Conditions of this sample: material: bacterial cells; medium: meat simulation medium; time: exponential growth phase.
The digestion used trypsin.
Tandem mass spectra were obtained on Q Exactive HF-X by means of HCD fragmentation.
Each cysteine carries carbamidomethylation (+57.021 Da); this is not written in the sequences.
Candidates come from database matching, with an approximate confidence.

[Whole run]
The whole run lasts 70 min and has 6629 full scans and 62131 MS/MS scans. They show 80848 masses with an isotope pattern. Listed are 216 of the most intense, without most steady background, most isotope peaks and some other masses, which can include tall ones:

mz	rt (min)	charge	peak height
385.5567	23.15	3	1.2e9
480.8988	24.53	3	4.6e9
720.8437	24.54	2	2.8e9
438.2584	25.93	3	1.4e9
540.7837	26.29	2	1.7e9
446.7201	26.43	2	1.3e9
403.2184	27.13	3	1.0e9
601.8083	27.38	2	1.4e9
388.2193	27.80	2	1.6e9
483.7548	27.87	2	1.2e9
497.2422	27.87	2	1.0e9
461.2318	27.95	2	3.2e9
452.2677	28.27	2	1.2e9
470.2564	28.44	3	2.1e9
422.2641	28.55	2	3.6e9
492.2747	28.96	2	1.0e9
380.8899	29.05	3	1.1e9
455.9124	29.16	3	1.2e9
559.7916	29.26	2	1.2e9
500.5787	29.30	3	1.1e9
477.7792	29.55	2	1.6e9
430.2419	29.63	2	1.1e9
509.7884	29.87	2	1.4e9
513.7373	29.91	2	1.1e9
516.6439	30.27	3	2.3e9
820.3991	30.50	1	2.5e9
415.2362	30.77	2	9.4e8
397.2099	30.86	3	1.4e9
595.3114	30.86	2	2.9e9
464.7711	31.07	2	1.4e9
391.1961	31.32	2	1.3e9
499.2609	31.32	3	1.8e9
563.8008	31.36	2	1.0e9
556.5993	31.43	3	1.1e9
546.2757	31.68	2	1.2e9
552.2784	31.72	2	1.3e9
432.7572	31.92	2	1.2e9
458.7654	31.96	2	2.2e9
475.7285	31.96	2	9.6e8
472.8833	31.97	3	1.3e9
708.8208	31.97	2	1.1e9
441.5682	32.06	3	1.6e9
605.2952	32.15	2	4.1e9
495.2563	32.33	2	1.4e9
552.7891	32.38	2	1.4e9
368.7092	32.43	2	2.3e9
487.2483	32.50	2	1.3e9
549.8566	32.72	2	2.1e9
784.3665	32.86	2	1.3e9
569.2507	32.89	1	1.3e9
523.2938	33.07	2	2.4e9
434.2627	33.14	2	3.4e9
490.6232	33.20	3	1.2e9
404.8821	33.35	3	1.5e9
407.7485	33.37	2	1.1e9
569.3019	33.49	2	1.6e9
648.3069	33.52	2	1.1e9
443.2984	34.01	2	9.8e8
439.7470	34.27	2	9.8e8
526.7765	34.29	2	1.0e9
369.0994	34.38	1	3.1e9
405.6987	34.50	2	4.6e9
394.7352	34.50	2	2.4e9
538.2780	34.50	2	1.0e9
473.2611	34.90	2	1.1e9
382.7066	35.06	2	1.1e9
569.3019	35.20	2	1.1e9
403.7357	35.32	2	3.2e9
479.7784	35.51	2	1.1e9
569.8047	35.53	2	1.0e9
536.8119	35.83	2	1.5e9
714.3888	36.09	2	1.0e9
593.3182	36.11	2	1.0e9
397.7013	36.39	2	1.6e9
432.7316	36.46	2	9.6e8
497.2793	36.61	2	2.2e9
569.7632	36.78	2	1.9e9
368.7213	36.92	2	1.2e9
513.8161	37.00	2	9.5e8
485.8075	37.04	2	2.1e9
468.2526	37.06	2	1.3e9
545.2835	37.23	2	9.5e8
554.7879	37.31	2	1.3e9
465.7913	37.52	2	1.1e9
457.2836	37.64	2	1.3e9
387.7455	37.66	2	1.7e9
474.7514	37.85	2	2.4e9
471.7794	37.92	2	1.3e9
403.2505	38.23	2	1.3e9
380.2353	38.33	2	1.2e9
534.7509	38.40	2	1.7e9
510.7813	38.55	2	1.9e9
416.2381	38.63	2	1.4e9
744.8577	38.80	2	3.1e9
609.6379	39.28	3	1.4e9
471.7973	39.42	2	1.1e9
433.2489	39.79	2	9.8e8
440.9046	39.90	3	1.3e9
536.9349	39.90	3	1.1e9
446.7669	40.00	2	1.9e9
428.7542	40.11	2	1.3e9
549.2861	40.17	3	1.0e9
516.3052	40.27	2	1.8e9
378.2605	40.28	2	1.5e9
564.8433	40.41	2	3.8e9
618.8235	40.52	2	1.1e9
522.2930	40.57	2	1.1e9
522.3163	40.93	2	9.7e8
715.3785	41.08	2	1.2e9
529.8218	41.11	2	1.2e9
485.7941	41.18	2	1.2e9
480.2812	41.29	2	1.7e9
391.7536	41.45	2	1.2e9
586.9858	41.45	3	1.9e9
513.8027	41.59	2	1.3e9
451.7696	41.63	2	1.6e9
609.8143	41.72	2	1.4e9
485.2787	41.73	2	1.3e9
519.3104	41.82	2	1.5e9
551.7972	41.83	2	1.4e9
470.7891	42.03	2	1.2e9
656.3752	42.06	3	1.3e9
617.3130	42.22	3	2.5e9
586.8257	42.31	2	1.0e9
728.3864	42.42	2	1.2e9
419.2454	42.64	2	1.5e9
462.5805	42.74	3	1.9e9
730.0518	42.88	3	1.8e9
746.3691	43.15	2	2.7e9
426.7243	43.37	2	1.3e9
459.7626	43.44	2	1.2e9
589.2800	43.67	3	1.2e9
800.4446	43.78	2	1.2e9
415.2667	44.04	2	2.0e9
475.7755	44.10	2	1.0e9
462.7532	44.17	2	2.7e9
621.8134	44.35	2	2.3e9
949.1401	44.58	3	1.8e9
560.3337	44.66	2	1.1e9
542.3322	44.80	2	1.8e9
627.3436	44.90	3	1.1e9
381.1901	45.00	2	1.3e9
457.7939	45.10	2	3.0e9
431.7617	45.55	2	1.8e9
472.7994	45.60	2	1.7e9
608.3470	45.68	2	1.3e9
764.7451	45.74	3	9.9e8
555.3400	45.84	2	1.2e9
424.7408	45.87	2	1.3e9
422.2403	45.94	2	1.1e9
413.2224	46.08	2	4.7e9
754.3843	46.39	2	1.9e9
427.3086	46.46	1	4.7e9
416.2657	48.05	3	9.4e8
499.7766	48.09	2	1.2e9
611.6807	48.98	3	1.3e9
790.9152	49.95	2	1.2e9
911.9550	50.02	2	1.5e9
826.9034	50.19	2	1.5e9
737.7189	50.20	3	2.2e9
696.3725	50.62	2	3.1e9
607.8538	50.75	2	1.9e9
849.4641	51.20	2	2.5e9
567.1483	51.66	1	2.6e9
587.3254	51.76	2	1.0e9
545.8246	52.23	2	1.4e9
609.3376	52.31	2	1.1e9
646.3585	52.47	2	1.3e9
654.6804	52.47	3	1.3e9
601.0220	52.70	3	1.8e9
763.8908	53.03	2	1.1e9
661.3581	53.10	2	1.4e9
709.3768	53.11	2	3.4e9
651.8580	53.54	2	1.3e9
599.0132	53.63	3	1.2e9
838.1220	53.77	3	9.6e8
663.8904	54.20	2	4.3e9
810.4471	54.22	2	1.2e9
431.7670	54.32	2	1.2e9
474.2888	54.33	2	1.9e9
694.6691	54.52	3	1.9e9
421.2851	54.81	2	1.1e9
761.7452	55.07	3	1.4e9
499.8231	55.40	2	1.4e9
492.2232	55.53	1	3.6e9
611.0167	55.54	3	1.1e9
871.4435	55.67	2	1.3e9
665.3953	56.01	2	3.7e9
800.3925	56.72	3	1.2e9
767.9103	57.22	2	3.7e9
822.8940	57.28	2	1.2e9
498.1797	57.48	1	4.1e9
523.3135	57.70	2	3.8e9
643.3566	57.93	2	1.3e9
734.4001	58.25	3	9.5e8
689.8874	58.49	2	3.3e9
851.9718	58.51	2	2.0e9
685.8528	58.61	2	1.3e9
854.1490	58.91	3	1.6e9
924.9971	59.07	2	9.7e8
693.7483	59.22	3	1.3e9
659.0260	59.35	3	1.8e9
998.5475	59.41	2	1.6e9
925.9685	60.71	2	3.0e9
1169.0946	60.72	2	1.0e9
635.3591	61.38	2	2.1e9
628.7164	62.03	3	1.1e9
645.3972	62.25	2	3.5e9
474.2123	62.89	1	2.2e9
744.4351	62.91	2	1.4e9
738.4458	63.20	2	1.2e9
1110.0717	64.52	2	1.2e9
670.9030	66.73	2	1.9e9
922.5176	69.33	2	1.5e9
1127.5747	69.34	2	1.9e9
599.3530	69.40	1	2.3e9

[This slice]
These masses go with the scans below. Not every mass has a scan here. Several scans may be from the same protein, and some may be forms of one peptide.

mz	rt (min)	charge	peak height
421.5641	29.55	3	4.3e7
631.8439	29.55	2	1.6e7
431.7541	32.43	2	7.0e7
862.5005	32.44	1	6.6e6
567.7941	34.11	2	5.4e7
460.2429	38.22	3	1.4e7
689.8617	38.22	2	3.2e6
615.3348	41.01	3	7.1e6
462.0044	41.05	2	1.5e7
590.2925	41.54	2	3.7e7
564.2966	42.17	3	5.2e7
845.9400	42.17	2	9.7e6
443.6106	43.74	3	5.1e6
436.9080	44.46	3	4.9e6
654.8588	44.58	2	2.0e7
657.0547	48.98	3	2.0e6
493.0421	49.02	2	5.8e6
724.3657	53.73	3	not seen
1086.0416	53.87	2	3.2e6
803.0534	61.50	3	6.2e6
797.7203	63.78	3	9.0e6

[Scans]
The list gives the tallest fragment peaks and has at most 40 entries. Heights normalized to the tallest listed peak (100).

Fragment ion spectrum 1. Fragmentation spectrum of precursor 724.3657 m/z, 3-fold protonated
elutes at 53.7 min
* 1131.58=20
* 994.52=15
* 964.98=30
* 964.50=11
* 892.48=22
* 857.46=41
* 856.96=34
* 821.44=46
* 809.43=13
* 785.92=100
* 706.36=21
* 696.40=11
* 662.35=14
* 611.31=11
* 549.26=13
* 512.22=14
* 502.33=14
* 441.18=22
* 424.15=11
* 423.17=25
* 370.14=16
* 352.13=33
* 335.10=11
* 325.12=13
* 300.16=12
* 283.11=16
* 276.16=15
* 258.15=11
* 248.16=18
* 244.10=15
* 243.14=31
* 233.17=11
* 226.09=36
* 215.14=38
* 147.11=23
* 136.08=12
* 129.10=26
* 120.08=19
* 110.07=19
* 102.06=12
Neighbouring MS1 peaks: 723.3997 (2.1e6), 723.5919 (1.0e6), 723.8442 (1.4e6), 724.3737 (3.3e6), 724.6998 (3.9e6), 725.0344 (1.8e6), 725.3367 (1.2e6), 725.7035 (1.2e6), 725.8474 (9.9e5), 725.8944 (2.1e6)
Proposed peptides:
1. ENGSAAAPTAGLHFTEDLLEK, 99%
Identified fragments:
* 1131.58=20 [y_9]
* 994.52=15 [y_8]
* 964.98=30 [none]
* 964.50=11 [y_19^2]
* 892.48=22 [y_17^2]
* 857.46=41 [y_16^2 M+1]
* 856.96=34 [y_16^2]
* 821.44=46 [y_15^2]
* 809.43=13 [none]
* 785.92=100 [y_14^2]
* 706.36=21 [none]
* 696.40=11 [none]
* 662.35=14 [none]
* 611.31=11 [none]
* 549.26=13 [none]
* 512.22=14 [b_6-H2O]
* 502.33=14 [y_4]
* 441.18=22 [b_5-H2O]
* 424.15=11 [none]
* 423.17=25 [none]
* 370.14=16 [b_4-H2O]
* 352.13=33 [none]
* 335.10=11 [none]
* 325.12=13 [none]
* 300.16=12 [none]
* 283.11=16 [b_3-H2O]
* 276.16=15 [y_2]
* 258.15=11 [y_2-H2O]
* 248.16=18 [none]
* 244.10=15 [b_2]
* 243.14=31 [internal-LE]
* 233.17=11 [none]
* 226.09=36 [b_2-H2O]
* 215.14=38 [internal-LE-CO]
* 147.11=23 [y_1]
* 136.08=12 [none]
* 129.10=26 [y_1-H2O]
* 120.08=19 [imm(F)]
* 110.07=19 [imm(H)]
* 102.06=12 [a_1]

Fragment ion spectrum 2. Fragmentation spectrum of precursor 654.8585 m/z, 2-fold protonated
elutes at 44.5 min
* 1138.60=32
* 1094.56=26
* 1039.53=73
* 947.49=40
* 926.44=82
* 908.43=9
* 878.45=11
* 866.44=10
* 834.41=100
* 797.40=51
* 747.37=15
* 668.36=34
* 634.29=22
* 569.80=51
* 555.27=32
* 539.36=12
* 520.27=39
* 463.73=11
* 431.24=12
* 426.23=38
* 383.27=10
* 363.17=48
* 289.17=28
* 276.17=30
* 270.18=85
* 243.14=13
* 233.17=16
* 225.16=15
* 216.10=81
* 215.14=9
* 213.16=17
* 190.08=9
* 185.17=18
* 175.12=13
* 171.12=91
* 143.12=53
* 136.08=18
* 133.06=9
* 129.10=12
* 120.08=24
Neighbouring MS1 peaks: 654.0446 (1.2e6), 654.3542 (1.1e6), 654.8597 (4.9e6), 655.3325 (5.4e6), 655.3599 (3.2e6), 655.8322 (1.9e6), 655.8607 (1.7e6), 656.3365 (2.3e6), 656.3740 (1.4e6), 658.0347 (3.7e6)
Proposed peptides:
1. AVVLEELEHGGR, 99%
Identified fragments:
* 1138.60=32 [y_10]
* 1094.56=26 [none]
* 1039.53=73 [y_9]
* 947.49=40 [none]
* 926.44=82 [y_8]
* 908.43=9 [y_8-H2O]
* 878.45=11 [none]
* 866.44=10 [none]
* 834.41=100 [none]
* 797.40=51 [y_7]
* 747.37=15 [none]
* 668.36=34 [y_6]
* 634.29=22 [none]
* 569.80=51 [y_10^2]
* 555.27=32 [y_5]
* 539.36=12 [none]
* 520.27=39 [y_9^2]
* 463.73=11 [y_8^2]
* 431.24=12 [none]
* 426.23=38 [y_4]
* 383.27=10 [b_4]
* 363.17=48 [none]
* 289.17=28 [y_3]
* 276.17=30 [none]
* 270.18=85 [b_3]
* 243.14=13 [internal-LE]
* 233.17=16 [none]
* 225.16=15 [none]
* 216.10=81 [none]
* 215.14=9 [internal-LE-CO]
* 213.16=17 [internal-VL]
* 190.08=9 [none]
* 185.17=18 [internal-VL-CO]
* 175.12=13 [y_1]
* 171.12=91 [b_2]
* 143.12=53 [a_2]
* 136.08=18 [none]
* 133.06=9 [none]
* 129.10=12 [none]
* 120.08=24 [none]
Looks chimeric with: TNFISIQDDTR [z=2] - 216.10 b_2 | 276.17 y_2 | 363.17 b_3 | 634.29 y_5 | 747.37 y_6 | 834.41 y_7 | 947.49 y_8 | 1094.56 y_9

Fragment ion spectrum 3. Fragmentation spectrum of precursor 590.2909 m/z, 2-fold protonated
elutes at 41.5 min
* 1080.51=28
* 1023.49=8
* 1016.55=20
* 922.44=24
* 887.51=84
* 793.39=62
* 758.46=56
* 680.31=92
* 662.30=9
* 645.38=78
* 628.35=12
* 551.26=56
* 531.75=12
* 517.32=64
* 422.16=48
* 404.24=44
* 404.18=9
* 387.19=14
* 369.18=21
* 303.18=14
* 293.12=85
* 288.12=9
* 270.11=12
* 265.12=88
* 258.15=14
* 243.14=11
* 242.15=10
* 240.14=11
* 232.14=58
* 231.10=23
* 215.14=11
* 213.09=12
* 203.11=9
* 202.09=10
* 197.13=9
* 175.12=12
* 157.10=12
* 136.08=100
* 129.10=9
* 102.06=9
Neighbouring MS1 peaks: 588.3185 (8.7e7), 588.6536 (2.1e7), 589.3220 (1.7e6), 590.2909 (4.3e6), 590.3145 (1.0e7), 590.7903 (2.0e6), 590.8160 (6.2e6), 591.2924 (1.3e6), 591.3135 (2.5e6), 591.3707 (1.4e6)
Proposed peptides:
1. VGTEIEFGDGR, 90%
Identified fragments:
* 1080.51=28 [y_10]
* 1023.49=8 [y_9]
* 1016.55=20 [none]
* 922.44=24 [y_8]
* 887.51=84 [none]
* 793.39=62 [y_7]
* 758.46=56 [none]
* 680.31=92 [y_6]
* 662.30=9 [y_6-H2O]
* 645.38=78 [none]
* 628.35=12 [none]
* 551.26=56 [y_5]
* 531.75=12 [y_10-H2O^2]
* 517.32=64 [none]
* 422.16=48 [none]
* 404.24=44 [none]
* 404.18=9 [none]
* 387.19=14 [b_4]
* 369.18=21 [b_4-H2O]
* 303.18=14 [none]
* 293.12=85 [none]
* 288.12=9 [internal-GTE]
* 270.11=12 [internal-GTE-H2O]
* 265.12=88 [none]
* 258.15=14 [b_3]
* 243.14=11 [none]
* 242.15=10 [none]
* 240.14=11 [b_3-H2O]
* 232.14=58 [y_2]
* 231.10=23 [none]
* 215.14=11 [none]
* 213.09=12 [none]
* 203.11=9 [none]
* 202.09=10 [none]
* 197.13=9 [none]
* 175.12=12 [y_1]
* 157.10=12 [b_2]
* 136.08=100 [none]
* 129.10=9 [a_2]
* 102.06=9 [imm(E)]
Looks chimeric with: YEELQITAGR [z=2] - 293.12 b_2 | 303.18 y_3 | 422.16 b_3 | 517.32 y_5 | 645.38 y_6 | 758.46 y_7 | 887.51 y_8 | 1016.55 y_9

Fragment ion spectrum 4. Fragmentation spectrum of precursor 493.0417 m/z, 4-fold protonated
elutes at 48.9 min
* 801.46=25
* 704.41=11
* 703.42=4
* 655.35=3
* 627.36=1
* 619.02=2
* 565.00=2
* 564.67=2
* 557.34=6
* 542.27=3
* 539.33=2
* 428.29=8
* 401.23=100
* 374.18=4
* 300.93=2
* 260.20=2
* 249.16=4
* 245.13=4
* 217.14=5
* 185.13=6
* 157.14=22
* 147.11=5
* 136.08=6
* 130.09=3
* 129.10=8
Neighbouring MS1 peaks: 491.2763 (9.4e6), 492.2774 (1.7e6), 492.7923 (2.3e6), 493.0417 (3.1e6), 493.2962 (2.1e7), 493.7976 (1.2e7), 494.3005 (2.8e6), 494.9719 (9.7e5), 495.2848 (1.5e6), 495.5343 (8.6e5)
Proposed peptides:
1. LYGTKPETGGHLEVLLLK picked at isotope +1, 90%
Identified fragments:
* 801.46=25 [none]
* 704.41=11 [none]
* 703.42=4 [y_13^2]
* 655.35=3 [none]
* 627.36=1 [none]
* 619.02=2 [y_17^3]
* 565.00=2 [y_16^3 M+1]
* 564.67=2 [y_16^3]
* 557.34=6 [none]
* 542.27=3 [none]
* 539.33=2 [none]
* 428.29=8 [none]
* 401.23=100 [none]
* 374.18=4 [none]
* 300.93=2 [none]
* 260.20=2 [y_2]
* 249.16=4 [a_2]
* 245.13=4 [none]
* 217.14=5 [none]
* 185.13=6 [none]
* 157.14=22 [none]
* 147.11=5 [y_1]
* 136.08=6 [imm(Y)]
* 130.09=3 [y_1-NH3]
* 129.10=8 [y_1-H2O]

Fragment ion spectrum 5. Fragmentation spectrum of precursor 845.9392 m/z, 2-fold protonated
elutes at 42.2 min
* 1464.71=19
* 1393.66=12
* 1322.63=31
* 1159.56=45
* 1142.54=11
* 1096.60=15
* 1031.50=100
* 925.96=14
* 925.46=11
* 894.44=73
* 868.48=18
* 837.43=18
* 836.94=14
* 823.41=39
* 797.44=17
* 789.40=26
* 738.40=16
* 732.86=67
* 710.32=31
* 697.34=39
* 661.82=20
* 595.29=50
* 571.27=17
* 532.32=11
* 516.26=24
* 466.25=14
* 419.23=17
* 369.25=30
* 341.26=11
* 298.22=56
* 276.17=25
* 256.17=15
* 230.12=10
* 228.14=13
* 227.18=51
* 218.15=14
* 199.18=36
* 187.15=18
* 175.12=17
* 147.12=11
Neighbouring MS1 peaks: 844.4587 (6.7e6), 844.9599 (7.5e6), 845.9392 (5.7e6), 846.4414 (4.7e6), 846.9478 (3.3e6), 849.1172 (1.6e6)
Proposed peptides:
1. ILAAYQHAIDEQYR, 99%
Identified fragments:
* 1464.71=19 [y_12]
* 1393.66=12 [y_11]
* 1322.63=31 [y_10]
* 1159.56=45 [y_9]
* 1142.54=11 [y_9-NH3]
* 1096.60=15 [b_10]
* 1031.50=100 [y_8]
* 925.96=14 [none]
* 925.46=11 [none]
* 894.44=73 [y_7]
* 868.48=18 [b_8]
* 837.43=18 [parent-NH3^2]
* 836.94=14 [parent-H2O^2]
* 823.41=39 [y_6]
* 797.44=17 [b_7]
* 789.40=26 [y_13^2]
* 738.40=16 [none]
* 732.86=67 [y_12^2]
* 710.32=31 [y_5]
* 697.34=39 [y_11^2]
* 661.82=20 [y_10^2]
* 595.29=50 [y_4]
* 571.27=17 [y_9-H2O^2]
* 532.32=11 [b_5]
* 516.26=24 [y_8^2]
* 466.25=14 [y_3]
* 419.23=17 [internal-LAAY]
* 369.25=30 [b_4]
* 341.26=11 [a_4]
* 298.22=56 [b_3]
* 276.17=25 [none]
* 256.17=15 [internal-LAA]
* 230.12=10 [none]
* 228.14=13 [none]
* 227.18=51 [b_2]
* 218.15=14 [none]
* 199.18=36 [a_2]
* 187.15=18 [none]
* 175.12=17 [y_1]
* 147.12=11 [none]

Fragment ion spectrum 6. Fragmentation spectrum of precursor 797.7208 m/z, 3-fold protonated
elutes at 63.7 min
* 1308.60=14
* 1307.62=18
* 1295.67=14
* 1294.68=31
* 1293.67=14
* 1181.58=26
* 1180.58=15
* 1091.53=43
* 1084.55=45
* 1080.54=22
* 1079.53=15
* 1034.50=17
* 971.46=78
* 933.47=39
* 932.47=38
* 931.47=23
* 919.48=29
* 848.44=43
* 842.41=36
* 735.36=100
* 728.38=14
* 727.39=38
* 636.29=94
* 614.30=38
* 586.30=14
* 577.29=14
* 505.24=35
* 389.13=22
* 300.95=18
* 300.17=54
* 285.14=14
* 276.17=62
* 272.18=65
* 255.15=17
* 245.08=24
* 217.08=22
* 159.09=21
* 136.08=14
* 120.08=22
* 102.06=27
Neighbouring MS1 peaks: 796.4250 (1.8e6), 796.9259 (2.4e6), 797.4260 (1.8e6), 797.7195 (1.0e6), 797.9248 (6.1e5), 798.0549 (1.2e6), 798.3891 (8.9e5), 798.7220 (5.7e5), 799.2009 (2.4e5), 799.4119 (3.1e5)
Proposed peptides:
1. HFTDILDELSEGDALVMNDTR, 99%
Identified fragments:
* 1308.60=14 [none]
* 1307.62=18 [y_12]
* 1295.67=14 [none]
* 1294.68=31 [none]
* 1293.67=14 [none]
* 1181.58=26 [none]
* 1180.58=15 [none]
* 1091.53=43 [y_10]
* 1084.55=45 [b_9]
* 1080.54=22 [none]
* 1079.53=15 [none]
* 1034.50=17 [y_9]
* 971.46=78 [b_8]
* 933.47=39 [none]
* 932.47=38 [none]
* 931.47=23 [none]
* 919.48=29 [y_8]
* 848.44=43 [y_7]
* 842.41=36 [b_7]
* 735.36=100 [y_6]
* 728.38=14 [none]
* 727.39=38 [b_6]
* 636.29=94 [y_5]
* 614.30=38 [b_5]
* 586.30=14 [b_10^2]
* 577.29=14 [b_10-H2O^2]
* 505.24=35 [y_4]
* 389.13=22 [internal-SEGD]
* 300.95=18 [none]
* 300.17=54 [none]
* 285.14=14 [b_2]
* 276.17=62 [y_2]
* 272.18=65 [none]
* 255.15=17 [none]
* 245.08=24 [internal-DE]
* 217.08=22 [internal-TD]
* 159.09=21 [none]
* 136.08=14 [none]
* 120.08=22 [imm(F)]
* 102.06=27 [imm(E)]

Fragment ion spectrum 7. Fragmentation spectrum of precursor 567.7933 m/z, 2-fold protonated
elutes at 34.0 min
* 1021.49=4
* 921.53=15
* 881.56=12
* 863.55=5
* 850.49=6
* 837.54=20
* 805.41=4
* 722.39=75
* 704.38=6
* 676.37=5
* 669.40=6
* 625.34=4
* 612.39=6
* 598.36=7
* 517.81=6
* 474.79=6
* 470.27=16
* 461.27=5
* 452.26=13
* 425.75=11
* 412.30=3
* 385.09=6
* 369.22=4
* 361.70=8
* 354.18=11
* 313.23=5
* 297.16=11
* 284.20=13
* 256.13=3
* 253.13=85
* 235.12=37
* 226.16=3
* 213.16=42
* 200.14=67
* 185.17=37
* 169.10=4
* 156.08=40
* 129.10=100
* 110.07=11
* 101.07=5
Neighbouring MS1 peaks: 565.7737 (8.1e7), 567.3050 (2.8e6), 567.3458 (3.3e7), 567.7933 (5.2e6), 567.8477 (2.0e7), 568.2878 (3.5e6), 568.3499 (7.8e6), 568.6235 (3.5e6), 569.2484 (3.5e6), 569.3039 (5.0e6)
Proposed peptides:
1. LSEESAETLR, 90%
Identified fragments:
* 1021.49=4 [y_9]
* 921.53=15 [none]
* 881.56=12 [none]
* 863.55=5 [none]
* 850.49=6 [none]
* 837.54=20 [none]
* 805.41=4 [y_7]
* 722.39=75 [none]
* 704.38=6 [none]
* 676.37=5 [y_6]
* 669.40=6 [none]
* 625.34=4 [none]
* 612.39=6 [none]
* 598.36=7 [none]
* 517.81=6 [none]
* 474.79=6 [none]
* 470.27=16 [none]
* 461.27=5 [none]
* 452.26=13 [none]
* 425.75=11 [none]
* 412.30=3 [none]
* 385.09=6 [none]
* 369.22=4 [none]
* 361.70=8 [none]
* 354.18=11 [none]
* 313.23=5 [none]
* 297.16=11 [none]
* 284.20=13 [none]
* 256.13=3 [none]
* 253.13=85 [none]
* 235.12=37 [none]
* 226.16=3 [none]
* 213.16=42 [none]
* 200.14=67 [none]
* 185.17=37 [none]
* 169.10=4 [none]
* 156.08=40 [none]
* 129.10=100 [none]
* 110.07=11 [none]
* 101.07=5 [none]

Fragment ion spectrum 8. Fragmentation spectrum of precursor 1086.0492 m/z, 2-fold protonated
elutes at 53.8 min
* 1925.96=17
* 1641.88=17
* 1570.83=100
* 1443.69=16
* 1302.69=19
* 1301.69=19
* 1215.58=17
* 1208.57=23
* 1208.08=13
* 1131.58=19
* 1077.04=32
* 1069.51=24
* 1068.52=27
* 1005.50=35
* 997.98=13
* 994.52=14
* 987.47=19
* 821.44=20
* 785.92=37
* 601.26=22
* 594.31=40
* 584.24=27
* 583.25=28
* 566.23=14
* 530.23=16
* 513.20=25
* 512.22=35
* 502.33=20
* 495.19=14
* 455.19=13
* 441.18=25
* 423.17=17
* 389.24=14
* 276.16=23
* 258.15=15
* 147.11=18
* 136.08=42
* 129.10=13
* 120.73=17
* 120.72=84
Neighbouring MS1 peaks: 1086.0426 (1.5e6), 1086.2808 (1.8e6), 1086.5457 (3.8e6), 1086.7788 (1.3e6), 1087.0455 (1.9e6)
Same neutral mass as scan 1, in a different charge state and at about the same time. Shared peaks include scan 1's y_1, y_2, y_4, y_8, y_9, y_14^2 and y_15^2.
Proposed peptides:
1. ENGSAAAPTAGLHFTEDLLEK, 90%
Identified fragments:
* 1925.96=17 [none]
* 1641.88=17 [y_15]
* 1570.83=100 [y_14]
* 1443.69=16 [none]
* 1302.69=19 [y_11 M+1]
* 1301.69=19 [y_11]
* 1215.58=17 [none]
* 1208.57=23 [none]
* 1208.08=13 [none]
* 1131.58=19 [y_9]
* 1077.04=32 [parent-H2O^2]
* 1069.51=24 [none]
* 1068.52=27 [none]
* 1005.50=35 [none]
* 997.98=13 [none]
* 994.52=14 [y_8]
* 987.47=19 [none]
* 821.44=20 [y_15^2]
* 785.92=37 [y_14^2]
* 601.26=22 [b_7]
* 594.31=40 [none]
* 584.24=27 [b_7-NH3]
* 583.25=28 [b_7-H2O]
* 566.23=14 [none]
* 530.23=16 [b_6]
* 513.20=25 [b_6-NH3]
* 512.22=35 [b_6-H2O]
* 502.33=20 [y_4]
* 495.19=14 [none]
* 455.19=13 [none]
* 441.18=25 [b_5-H2O]
* 423.17=17 [none]
* 389.24=14 [y_3]
* 276.16=23 [y_2]
* 258.15=15 [y_2-H2O]
* 147.11=18 [y_1]
* 136.08=42 [none]
* 129.10=13 [y_1-H2O]
* 120.73=17 [none]
* 120.72=84 [none]

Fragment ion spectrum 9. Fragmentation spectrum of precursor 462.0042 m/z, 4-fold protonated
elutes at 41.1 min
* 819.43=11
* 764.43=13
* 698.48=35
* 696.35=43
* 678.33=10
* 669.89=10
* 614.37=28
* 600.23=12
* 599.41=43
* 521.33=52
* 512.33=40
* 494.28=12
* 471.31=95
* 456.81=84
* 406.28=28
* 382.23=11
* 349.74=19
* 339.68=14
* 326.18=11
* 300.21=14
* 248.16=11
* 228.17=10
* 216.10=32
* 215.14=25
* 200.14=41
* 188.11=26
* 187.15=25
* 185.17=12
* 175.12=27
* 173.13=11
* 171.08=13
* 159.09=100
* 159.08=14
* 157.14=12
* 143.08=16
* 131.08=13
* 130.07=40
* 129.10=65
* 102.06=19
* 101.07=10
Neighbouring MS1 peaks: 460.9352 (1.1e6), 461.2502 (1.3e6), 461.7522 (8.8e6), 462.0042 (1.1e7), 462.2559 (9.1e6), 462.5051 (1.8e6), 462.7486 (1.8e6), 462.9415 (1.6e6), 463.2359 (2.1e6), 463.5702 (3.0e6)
Proposed peptides:
1. NTTGDQWETLVKPAKR picked at isotope +1, 99%
Identified fragments:
* 819.43=11 [none]
* 764.43=13 [y_13^2]
* 698.48=35 [y_6]
* 696.35=43 [none]
* 678.33=10 [none]
* 669.89=10 [y_11-NH3^2]
* 614.37=28 [y_10^2]
* 600.23=12 [b_6-NH3]
* 599.41=43 [y_5]
* 521.33=52 [y_9^2]
* 512.33=40 [y_9-H2O^2]
* 494.28=12 [none]
* 471.31=95 [y_4]
* 456.81=84 [y_8^2]
* 406.28=28 [y_7^2]
* 382.23=11 [none]
* 349.74=19 [y_6^2]
* 339.68=14 [none]
* 326.18=11 [none]
* 300.21=14 [y_5^2]
* 248.16=11 [none]
* 228.17=10 [internal-VK]
* 216.10=32 [b_2]
* 215.14=25 [internal-TL]
* 200.14=41 [internal-AK]
* 188.11=26 [a_2]
* 187.15=25 [internal-TL-CO]
* 185.17=12 [none]
* 175.12=27 [y_1]
* 173.13=11 [none]
* 171.08=13 [none]
* 159.09=100 [imm(W)]
* 159.08=14 [internal-TG]
* 157.14=12 [none]
* 143.08=16 [none]
* 131.08=13 [internal-TG-CO]
* 130.07=40 [none]
* 129.10=65 [none]
* 102.06=19 [imm(E)]
* 101.07=10 [imm(Q)]

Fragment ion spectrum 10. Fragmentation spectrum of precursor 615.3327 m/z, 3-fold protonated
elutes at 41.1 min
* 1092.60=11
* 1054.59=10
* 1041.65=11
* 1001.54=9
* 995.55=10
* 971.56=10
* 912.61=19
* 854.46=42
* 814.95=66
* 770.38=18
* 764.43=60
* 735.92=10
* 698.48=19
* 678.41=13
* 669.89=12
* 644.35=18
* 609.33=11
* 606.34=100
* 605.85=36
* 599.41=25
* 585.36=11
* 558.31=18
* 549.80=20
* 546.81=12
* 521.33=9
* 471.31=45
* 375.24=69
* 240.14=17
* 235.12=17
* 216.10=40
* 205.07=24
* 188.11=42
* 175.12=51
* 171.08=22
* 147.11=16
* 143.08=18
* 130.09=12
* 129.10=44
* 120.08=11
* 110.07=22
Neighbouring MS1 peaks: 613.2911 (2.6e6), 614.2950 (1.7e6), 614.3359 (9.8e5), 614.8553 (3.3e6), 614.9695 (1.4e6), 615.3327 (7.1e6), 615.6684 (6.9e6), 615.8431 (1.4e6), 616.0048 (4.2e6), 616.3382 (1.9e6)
Proposed peptides:
1. NTTGDQWETLVKPAKR, 90%
Identified fragments:
* 1092.60=11 [none]
* 1054.59=10 [none]
* 1041.65=11 [y_9]
* 1001.54=9 [none]
* 995.55=10 [none]
* 971.56=10 [none]
* 912.61=19 [y_8]
* 854.46=42 [none]
* 814.95=66 [y_14^2]
* 770.38=18 [none]
* 764.43=60 [y_13^2]
* 735.92=10 [y_12^2]
* 698.48=19 [y_6]
* 678.41=13 [y_11^2]
* 669.89=12 [y_11-NH3^2]
* 644.35=18 [none]
* 609.33=11 [parent-H2O^3]
* 606.34=100 [none]
* 605.85=36 [y_10-NH3^2]
* 599.41=25 [y_5]
* 585.36=11 [none]
* 558.31=18 [none]
* 549.80=20 [none]
* 546.81=12 [none]
* 521.33=9 [y_9^2]
* 471.31=45 [y_4]
* 375.24=69 [none]
* 240.14=17 [none]
* 235.12=17 [none]
* 216.10=40 [b_2]
* 205.07=24 [none]
* 188.11=42 [a_2]
* 175.12=51 [y_1]
* 171.08=22 [none]
* 147.11=16 [none]
* 143.08=18 [none]
* 130.09=12 [none]
* 129.10=44 [none]
* 120.08=11 [none]
* 110.07=22 [none]

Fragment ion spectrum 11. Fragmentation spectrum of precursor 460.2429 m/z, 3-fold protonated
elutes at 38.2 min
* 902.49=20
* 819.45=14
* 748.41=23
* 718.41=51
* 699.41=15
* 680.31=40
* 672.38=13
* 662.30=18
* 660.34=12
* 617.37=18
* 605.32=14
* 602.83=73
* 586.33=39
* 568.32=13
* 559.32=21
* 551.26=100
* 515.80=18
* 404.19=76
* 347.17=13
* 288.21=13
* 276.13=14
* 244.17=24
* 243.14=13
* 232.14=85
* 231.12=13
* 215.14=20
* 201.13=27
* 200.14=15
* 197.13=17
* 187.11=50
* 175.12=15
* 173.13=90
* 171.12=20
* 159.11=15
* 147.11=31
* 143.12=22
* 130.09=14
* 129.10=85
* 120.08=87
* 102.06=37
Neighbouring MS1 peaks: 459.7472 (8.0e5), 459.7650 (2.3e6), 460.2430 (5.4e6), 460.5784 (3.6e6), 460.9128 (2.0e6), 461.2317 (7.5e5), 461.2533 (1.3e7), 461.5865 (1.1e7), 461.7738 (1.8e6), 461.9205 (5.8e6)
Relative to scan 3, the neutral mass is about 199.14 Da heavier. Recurring here: scan 3's y_1, y_2, y_5 and y_6. Moved by the same mass: scan 3's b_4 to 586.33 (b_6 here).
Proposed peptides:
1. AKVGTEIEFGDGR, 99%
Identified fragments:
* 902.49=20 [none]
* 819.45=14 [none]
* 748.41=23 [none]
* 718.41=51 [none]
* 699.41=15 [b_7]
* 680.31=40 [y_6]
* 672.38=13 [none]
* 662.30=18 [y_6-H2O]
* 660.34=12 [none]
* 617.37=18 [none]
* 605.32=14 [none]
* 602.83=73 [none]
* 586.33=39 [b_6]
* 568.32=13 [b_6-H2O]
* 559.32=21 [none]
* 551.26=100 [y_5]
* 515.80=18 [none]
* 404.19=76 [y_4]
* 347.17=13 [y_3]
* 288.21=13 [none]
* 276.13=14 [y_5^2]
* 244.17=24 [none]
* 243.14=13 [internal-EI]
* 232.14=85 [y_2]
* 231.12=13 [none]
* 215.14=20 [internal-EI-CO]
* 201.13=27 [none]
* 200.14=15 [b_2]
* 197.13=17 [none]
* 187.11=50 [none]
* 175.12=15 [y_1]
* 173.13=90 [none]
* 171.12=20 [none]
* 159.11=15 [none]
* 147.11=31 [none]
* 143.12=22 [none]
* 130.09=14 [none]
* 129.10=85 [none]
* 120.08=87 [imm(F)]
* 102.06=37 [imm(E)]

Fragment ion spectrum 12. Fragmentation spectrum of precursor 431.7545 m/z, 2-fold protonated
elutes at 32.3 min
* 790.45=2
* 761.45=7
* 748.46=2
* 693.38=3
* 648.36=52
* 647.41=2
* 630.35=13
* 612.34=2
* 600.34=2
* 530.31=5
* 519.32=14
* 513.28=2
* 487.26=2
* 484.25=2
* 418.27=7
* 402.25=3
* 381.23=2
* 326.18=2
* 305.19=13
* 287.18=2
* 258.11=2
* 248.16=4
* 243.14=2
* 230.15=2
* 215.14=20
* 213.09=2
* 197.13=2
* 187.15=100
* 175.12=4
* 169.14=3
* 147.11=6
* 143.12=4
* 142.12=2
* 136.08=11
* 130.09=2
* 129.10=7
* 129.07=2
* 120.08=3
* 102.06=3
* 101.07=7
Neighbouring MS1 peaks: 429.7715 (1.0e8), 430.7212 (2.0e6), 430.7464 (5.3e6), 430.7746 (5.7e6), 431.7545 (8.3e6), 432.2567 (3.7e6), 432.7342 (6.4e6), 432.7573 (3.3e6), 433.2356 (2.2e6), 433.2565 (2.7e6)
Proposed peptides:
1. TLETIGTK, 99%
Identified fragments:
* 790.45=2 [none]
* 761.45=7 [y_7]
* 748.46=2 [none]
* 693.38=3 [none]
* 648.36=52 [y_6]
* 647.41=2 [none]
* 630.35=13 [y_6-H2O]
* 612.34=2 [none]
* 600.34=2 [none]
* 530.31=5 [none]
* 519.32=14 [y_5]
* 513.28=2 [none]
* 487.26=2 [none]
* 484.25=2 [none]
* 418.27=7 [y_4]
* 402.25=3 [none]
* 381.23=2 [y_7^2]
* 326.18=2 [b_3-H2O]
* 305.19=13 [y_3]
* 287.18=2 [y_3-H2O]
* 258.11=2 [none]
* 248.16=4 [y_2]
* 243.14=2 [internal-LE]
* 230.15=2 [y_2-H2O]
* 215.14=20 [b_2]
* 213.09=2 [none]
* 197.13=2 [b_2-H2O]
* 187.15=100 [a_2]
* 175.12=4 [none]
* 169.14=3 [none]
* 147.11=6 [y_1]
* 143.12=4 [none]
* 142.12=2 [none]
* 136.08=11 [none]
* 130.09=2 [y_1-NH3]
* 129.10=7 [y_1-H2O]
* 129.07=2 [none]
* 120.08=3 [none]
* 102.06=3 [imm(E)]
* 101.07=7 [none]
Looks chimeric with: KTQEIYQNIR [z=3] - 175.12 y_1 | 402.25 y_3 | 487.26 b_4 | 530.31 y_4 | 600.34 b_5 | 693.38 y_5

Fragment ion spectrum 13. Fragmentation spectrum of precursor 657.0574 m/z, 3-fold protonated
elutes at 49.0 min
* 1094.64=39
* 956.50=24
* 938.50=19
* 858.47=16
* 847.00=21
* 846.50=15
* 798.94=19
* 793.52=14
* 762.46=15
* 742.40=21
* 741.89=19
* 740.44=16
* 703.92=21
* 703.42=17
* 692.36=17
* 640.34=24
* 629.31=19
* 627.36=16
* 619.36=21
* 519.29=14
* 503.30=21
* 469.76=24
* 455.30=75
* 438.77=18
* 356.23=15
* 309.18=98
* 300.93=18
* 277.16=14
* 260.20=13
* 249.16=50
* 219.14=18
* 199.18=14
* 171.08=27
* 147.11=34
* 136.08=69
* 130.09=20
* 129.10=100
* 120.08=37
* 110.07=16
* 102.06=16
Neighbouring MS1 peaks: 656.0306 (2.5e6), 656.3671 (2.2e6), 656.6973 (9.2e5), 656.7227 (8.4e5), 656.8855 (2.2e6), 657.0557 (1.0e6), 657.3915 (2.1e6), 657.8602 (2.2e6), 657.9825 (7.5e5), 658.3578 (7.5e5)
Proposed peptides:
1. LYGTKPETGGHLEVLLLK picked at isotope +1, 90%
Identified fragments:
* 1094.64=39 [none]
* 956.50=24 [none]
* 938.50=19 [none]
* 858.47=16 [none]
* 847.00=21 [y_16^2 M+1]
* 846.50=15 [y_16^2]
* 798.94=19 [none]
* 793.52=14 [none]
* 762.46=15 [none]
* 742.40=21 [b_14^2 M+1]
* 741.89=19 [b_14^2]
* 740.44=16 [none]
* 703.92=21 [y_13^2 M+1]
* 703.42=17 [y_13^2]
* 692.36=17 [b_13^2]
* 640.34=24 [none]
* 629.31=19 [none]
* 627.36=16 [none]
* 619.36=21 [none]
* 519.29=14 [none]
* 503.30=21 [none]
* 469.76=24 [none]
* 455.30=75 [none]
* 438.77=18 [none]
* 356.23=15 [none]
* 309.18=98 [none]
* 300.93=18 [none]
* 277.16=14 [b_2]
* 260.20=13 [y_2]
* 249.16=50 [a_2]
* 219.14=18 [none]
* 199.18=14 [none]
* 171.08=27 [none]
* 147.11=34 [y_1]
* 136.08=69 [imm(Y)]
* 130.09=20 [y_1-NH3]
* 129.10=100 [y_1-H2O]
* 120.08=37 [none]
* 110.07=16 [imm(H)]
* 102.06=16 [imm(E)]

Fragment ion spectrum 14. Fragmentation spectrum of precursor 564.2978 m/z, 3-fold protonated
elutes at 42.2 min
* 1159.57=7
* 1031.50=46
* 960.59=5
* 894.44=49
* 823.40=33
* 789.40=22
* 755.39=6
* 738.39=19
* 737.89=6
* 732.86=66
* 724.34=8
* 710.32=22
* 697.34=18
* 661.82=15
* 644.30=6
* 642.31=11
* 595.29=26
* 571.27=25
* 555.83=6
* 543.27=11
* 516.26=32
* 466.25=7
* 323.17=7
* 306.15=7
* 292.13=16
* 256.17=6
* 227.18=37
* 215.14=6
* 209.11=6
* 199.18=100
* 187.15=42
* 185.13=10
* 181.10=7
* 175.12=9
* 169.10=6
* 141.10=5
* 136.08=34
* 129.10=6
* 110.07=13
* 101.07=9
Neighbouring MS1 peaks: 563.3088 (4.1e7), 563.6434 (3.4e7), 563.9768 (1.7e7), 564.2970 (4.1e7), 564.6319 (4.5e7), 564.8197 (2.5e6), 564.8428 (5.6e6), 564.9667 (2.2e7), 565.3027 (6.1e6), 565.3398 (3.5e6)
The same neutral mass as scan 5, at another charge and at about the same time. The peaks in common include that scan's y_7, y_8, y_8^2, y_9, y_10^2, y_11^2, y_12^2 and y_13^2.
Proposed peptides:
1. ILAAYQHAIDEQYR, 99%
Identified fragments:
* 1159.57=7 [y_9]
* 1031.50=46 [y_8]
* 960.59=5 [none]
* 894.44=49 [y_7]
* 823.40=33 [y_6]
* 789.40=22 [y_13^2]
* 755.39=6 [none]
* 738.39=19 [none]
* 737.89=6 [none]
* 732.86=66 [y_12^2]
* 724.34=8 [y_12-NH3^2]
* 710.32=22 [y_5]
* 697.34=18 [y_11^2]
* 661.82=15 [y_10^2]
* 644.30=6 [none]
* 642.31=11 [none]
* 595.29=26 [y_4]
* 571.27=25 [none]
* 555.83=6 [none]
* 543.27=11 [none]
* 516.26=32 [y_8^2]
* 466.25=7 [y_3]
* 323.17=7 [none]
* 306.15=7 [internal-AAY]
* 292.13=16 [internal-YQ]
* 256.17=6 [internal-LAA]
* 227.18=37 [b_2]
* 215.14=6 [none]
* 209.11=6 [internal-HA]
* 199.18=100 [a_2]
* 187.15=42 [none]
* 185.13=10 [internal-LA]
* 181.10=7 [none]
* 175.12=9 [y_1]
* 169.10=6 [none]
* 141.10=5 [none]
* 136.08=34 [imm(Y)]
* 129.10=6 [none]
* 110.07=13 [imm(H)]
* 101.07=9 [imm(Q)]

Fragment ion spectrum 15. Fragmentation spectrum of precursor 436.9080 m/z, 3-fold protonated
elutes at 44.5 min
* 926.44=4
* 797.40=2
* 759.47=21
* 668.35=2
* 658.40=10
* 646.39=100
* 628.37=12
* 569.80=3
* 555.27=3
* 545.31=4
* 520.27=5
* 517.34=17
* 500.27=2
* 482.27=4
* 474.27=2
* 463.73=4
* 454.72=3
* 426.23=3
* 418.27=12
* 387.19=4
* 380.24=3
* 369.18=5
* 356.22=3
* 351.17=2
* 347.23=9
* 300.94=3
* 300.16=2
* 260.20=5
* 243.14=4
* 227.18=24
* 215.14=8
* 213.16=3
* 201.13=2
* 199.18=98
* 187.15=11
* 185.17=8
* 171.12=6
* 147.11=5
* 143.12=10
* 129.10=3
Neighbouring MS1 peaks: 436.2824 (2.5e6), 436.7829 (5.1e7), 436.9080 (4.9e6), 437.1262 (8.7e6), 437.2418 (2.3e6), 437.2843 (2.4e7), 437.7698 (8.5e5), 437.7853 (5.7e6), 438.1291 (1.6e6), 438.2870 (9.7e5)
Same neutral mass as scan 2, in a different charge state and at about the same time. Shared peaks include scan 2's y_4, y_5, y_6, y_7, y_8, y_8^2, y_9^2 and y_10^2.
Proposed peptides:
1. AVVLEELEHGGR, 90%
Identified fragments:
* 926.44=4 [y_8]
* 797.40=2 [y_7]
* 759.47=21 [none]
* 668.35=2 [y_6]
* 658.40=10 [none]
* 646.39=100 [none]
* 628.37=12 [none]
* 569.80=3 [y_10^2]
* 555.27=3 [y_5]
* 545.31=4 [none]
* 520.27=5 [y_9^2]
* 517.34=17 [none]
* 500.27=2 [none]
* 482.27=4 [none]
* 474.27=2 [none]
* 463.73=4 [y_8^2]
* 454.72=3 [y_8-H2O^2]
* 426.23=3 [y_4]
* 418.27=12 [none]
* 387.19=4 [none]
* 380.24=3 [none]
* 369.18=5 [none]
* 356.22=3 [none]
* 351.17=2 [none]
* 347.23=9 [none]
* 300.94=3 [none]
* 300.16=2 [none]
* 260.20=5 [none]
* 243.14=4 [none]
* 227.18=24 [none]
* 215.14=8 [none]
* 213.16=3 [none]
* 201.13=2 [none]
* 199.18=98 [none]
* 187.15=11 [none]
* 185.17=8 [none]
* 171.12=6 [b_2]
* 147.11=5 [none]
* 143.12=10 [a_2]
* 129.10=3 [none]

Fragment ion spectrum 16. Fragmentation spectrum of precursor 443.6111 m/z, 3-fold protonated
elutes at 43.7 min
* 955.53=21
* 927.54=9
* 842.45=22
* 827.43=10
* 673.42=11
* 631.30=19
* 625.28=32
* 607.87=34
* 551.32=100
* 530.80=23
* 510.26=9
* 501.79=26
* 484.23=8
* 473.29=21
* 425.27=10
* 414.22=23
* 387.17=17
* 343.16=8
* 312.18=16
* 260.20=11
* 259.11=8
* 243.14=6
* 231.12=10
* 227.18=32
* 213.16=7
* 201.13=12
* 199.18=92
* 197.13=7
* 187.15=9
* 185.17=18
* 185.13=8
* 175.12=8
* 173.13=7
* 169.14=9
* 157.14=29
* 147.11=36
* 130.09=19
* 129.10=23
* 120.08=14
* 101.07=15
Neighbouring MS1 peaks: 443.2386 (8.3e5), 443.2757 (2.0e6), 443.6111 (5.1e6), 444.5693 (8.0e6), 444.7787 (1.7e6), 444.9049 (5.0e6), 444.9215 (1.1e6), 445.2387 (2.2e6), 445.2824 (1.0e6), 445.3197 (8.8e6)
Proposed peptides:
1. LLVLDRETGAIK picked at isotope +1, 90%
Identified fragments:
* 955.53=21 [none]
* 927.54=9 [none]
* 842.45=22 [none]
* 827.43=10 [none]
* 673.42=11 [none]
* 631.30=19 [none]
* 625.28=32 [none]
* 607.87=34 [y_11^2]
* 551.32=100 [y_10^2]
* 530.80=23 [none]
* 510.26=9 [none]
* 501.79=26 [y_9^2]
* 484.23=8 [none]
* 473.29=21 [none]
* 425.27=10 [none]
* 414.22=23 [none]
* 387.17=17 [none]
* 343.16=8 [none]
* 312.18=16 [none]
* 260.20=11 [y_2]
* 259.11=8 [none]
* 243.14=6 [none]
* 231.12=10 [none]
* 227.18=32 [b_2]
* 213.16=7 [internal-LV]
* 201.13=12 [none]
* 199.18=92 [a_2]
* 197.13=7 [none]
* 187.15=9 [none]
* 185.17=18 [internal-LV-CO]
* 185.13=8 [internal-AI]
* 175.12=8 [none]
* 173.13=7 [none]
* 169.14=9 [none]
* 157.14=29 [internal-AI-CO]
* 147.11=36 [y_1]
* 130.09=19 [y_1-NH3]
* 129.10=23 [y_1-H2O]
* 120.08=14 [none]
* 101.07=15 [none]

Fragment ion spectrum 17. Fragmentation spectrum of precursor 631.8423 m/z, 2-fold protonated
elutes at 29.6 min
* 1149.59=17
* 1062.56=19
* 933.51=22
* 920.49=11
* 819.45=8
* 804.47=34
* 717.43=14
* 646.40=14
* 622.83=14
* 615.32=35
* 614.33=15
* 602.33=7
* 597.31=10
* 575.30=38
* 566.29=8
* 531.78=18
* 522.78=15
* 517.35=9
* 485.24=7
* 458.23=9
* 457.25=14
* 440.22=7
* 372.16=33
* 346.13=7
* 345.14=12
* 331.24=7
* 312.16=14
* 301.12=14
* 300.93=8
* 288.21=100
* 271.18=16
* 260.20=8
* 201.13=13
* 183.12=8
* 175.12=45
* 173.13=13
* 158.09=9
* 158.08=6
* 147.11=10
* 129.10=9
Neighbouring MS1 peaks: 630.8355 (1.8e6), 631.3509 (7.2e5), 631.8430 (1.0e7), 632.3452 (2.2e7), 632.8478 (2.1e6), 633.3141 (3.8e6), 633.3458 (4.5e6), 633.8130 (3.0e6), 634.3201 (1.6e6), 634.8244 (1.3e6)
Compared with scan 7, the neutral mass is about 128.10 Da heavier. Shifted by that mass: scan 7's y_6 to 804.47 (y_7 here), y_7 to 933.51 (y_8 here), y_9 to 1149.59 (y_10 here).
Proposed peptides:
1. LSEESAETLRK, 99%
Identified fragments:
* 1149.59=17 [y_10]
* 1062.56=19 [y_9]
* 933.51=22 [y_8]
* 920.49=11 [none]
* 819.45=8 [none]
* 804.47=34 [y_7]
* 717.43=14 [y_6]
* 646.40=14 [y_5]
* 622.83=14 [parent-H2O^2]
* 615.32=35 [none]
* 614.33=15 [none]
* 602.33=7 [none]
* 597.31=10 [none]
* 575.30=38 [y_10^2]
* 566.29=8 [y_10-H2O^2]
* 531.78=18 [y_9^2]
* 522.78=15 [y_9-H2O^2]
* 517.35=9 [y_4]
* 485.24=7 [none]
* 458.23=9 [none]
* 457.25=14 [none]
* 440.22=7 [none]
* 372.16=33 [none]
* 346.13=7 [internal-SEE]
* 345.14=12 [none]
* 331.24=7 [none]
* 312.16=14 [b_3-H2O]
* 301.12=14 [none]
* 300.93=8 [none]
* 288.21=100 [none]
* 271.18=16 [none]
* 260.20=8 [none]
* 201.13=13 [b_2]
* 183.12=8 [b_2-H2O]
* 175.12=45 [none]
* 173.13=13 [a_2]
* 158.09=9 [none]
* 158.08=6 [none]
* 147.11=10 [y_1]
* 129.10=9 [y_1-H2O]

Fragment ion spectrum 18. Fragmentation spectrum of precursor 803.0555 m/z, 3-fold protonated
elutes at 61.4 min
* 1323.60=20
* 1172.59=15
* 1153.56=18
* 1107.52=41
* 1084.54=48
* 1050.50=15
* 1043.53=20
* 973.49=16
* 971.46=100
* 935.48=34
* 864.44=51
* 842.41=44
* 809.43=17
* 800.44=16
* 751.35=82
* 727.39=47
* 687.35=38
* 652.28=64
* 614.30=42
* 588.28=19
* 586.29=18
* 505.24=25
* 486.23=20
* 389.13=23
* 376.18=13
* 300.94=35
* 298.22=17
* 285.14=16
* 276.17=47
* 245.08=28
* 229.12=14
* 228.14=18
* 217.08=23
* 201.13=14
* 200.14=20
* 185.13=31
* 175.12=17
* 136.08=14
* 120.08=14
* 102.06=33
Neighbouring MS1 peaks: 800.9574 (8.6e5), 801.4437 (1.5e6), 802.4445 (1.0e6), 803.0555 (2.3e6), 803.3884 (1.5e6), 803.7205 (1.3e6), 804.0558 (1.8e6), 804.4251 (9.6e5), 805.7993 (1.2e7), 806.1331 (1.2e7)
Compared with scan 6, this peptide measures about 16.00 Da heavier. Shared peaks include that scan's b_5, b_6, b_7, b_8, b_9, b_10^2, y_2 and y_4. Shifted by that mass: scan 6's y_5 to 652.28, y_6 to 751.35, y_7 to 864.44, y_9 to 1050.50, y_10 to 1107.52.
Proposed peptides:
1. HFTDILDELSEGDALVM(ox)NDTR, 99%
Identified fragments:
* 1323.60=20 [y_12]
* 1172.59=15 [none]
* 1153.56=18 [b_10-H2O]
* 1107.52=41 [y_10]
* 1084.54=48 [b_9]
* 1050.50=15 [y_9]
* 1043.53=20 [y_10-CH4SO]
* 973.49=16 [none]
* 971.46=100 [b_8]
* 935.48=34 [none]
* 864.44=51 [y_7]
* 842.41=44 [b_7]
* 809.43=17 [none]
* 800.44=16 [none]
* 751.35=82 [y_6]
* 727.39=47 [b_6]
* 687.35=38 [y_6-CH4SO]
* 652.28=64 [y_5]
* 614.30=42 [b_5]
* 588.28=19 [y_5-CH4SO]
* 586.29=18 [b_10^2]
* 505.24=25 [y_4]
* 486.23=20 [b_8^2]
* 389.13=23 [internal-SEGD]
* 376.18=13 [y_6^2]
* 300.94=35 [none]
* 298.22=17 [none]
* 285.14=16 [b_2]
* 276.17=47 [y_2]
* 245.08=28 [internal-DE]
* 229.12=14 [internal-DI]
* 228.14=18 [none]
* 217.08=23 [internal-TD]
* 201.13=14 [internal-LS]
* 200.14=20 [none]
* 185.13=31 [internal-AL]
* 175.12=17 [y_1]
* 136.08=14 [none]
* 120.08=14 [imm(F)]
* 102.06=33 [imm(E)]

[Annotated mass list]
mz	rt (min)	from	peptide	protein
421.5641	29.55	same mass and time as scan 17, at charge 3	LSEESAETLRK	queA
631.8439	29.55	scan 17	LSEESAETLRK	queA
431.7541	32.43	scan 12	TLETIGTK	queA
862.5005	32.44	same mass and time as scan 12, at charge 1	TLETIGTK	queA
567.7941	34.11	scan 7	LSEESAETLR	queA
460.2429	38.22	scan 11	AKVGTEIEFGDGR	queA
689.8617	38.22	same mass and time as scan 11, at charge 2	AKVGTEIEFGDGR	queA
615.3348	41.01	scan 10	NTTGDQWETLVKPAKR	queA
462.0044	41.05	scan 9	NTTGDQWETLVKPAKR picked at isotope +1	queA
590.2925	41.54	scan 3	VGTEIEFGDGR	queA
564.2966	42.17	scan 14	ILAAYQHAIDEQYR	queA
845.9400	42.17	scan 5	ILAAYQHAIDEQYR	queA
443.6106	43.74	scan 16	LLVLDRETGAIK picked at isotope +1	queA
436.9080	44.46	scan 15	AVVLEELEHGGR	queA
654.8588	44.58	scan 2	AVVLEELEHGGR	queA
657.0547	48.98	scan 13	LYGTKPETGGHLEVLLLK picked at isotope +1	queA
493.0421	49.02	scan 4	LYGTKPETGGHLEVLLLK picked at isotope +1	queA
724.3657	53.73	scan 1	ENGSAAAPTAGLHFTEDLLEK	queA
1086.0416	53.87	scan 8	ENGSAAAPTAGLHFTEDLLEK	queA
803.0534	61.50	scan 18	HFTDILDELSEGDALVM(ox)NDTR	queA
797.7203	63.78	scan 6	HFTDILDELSEGDALVMNDTR	queA

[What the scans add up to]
- Scans 1, 2, 3, 4, 5, 6, 7, 8, 9, 10, 11, 12, 13, 14, 15, 16, 17 and 18: 12 peptides of S-adenosylmethionine:tRNA ribosyltransferase-isomerase (queA, A0AAW9K4V4). These scans cover residues 29-40, 43-63, 69-115, 118-129, 172-192, 232-242, 260-267 and 319-332 of its 343 residues.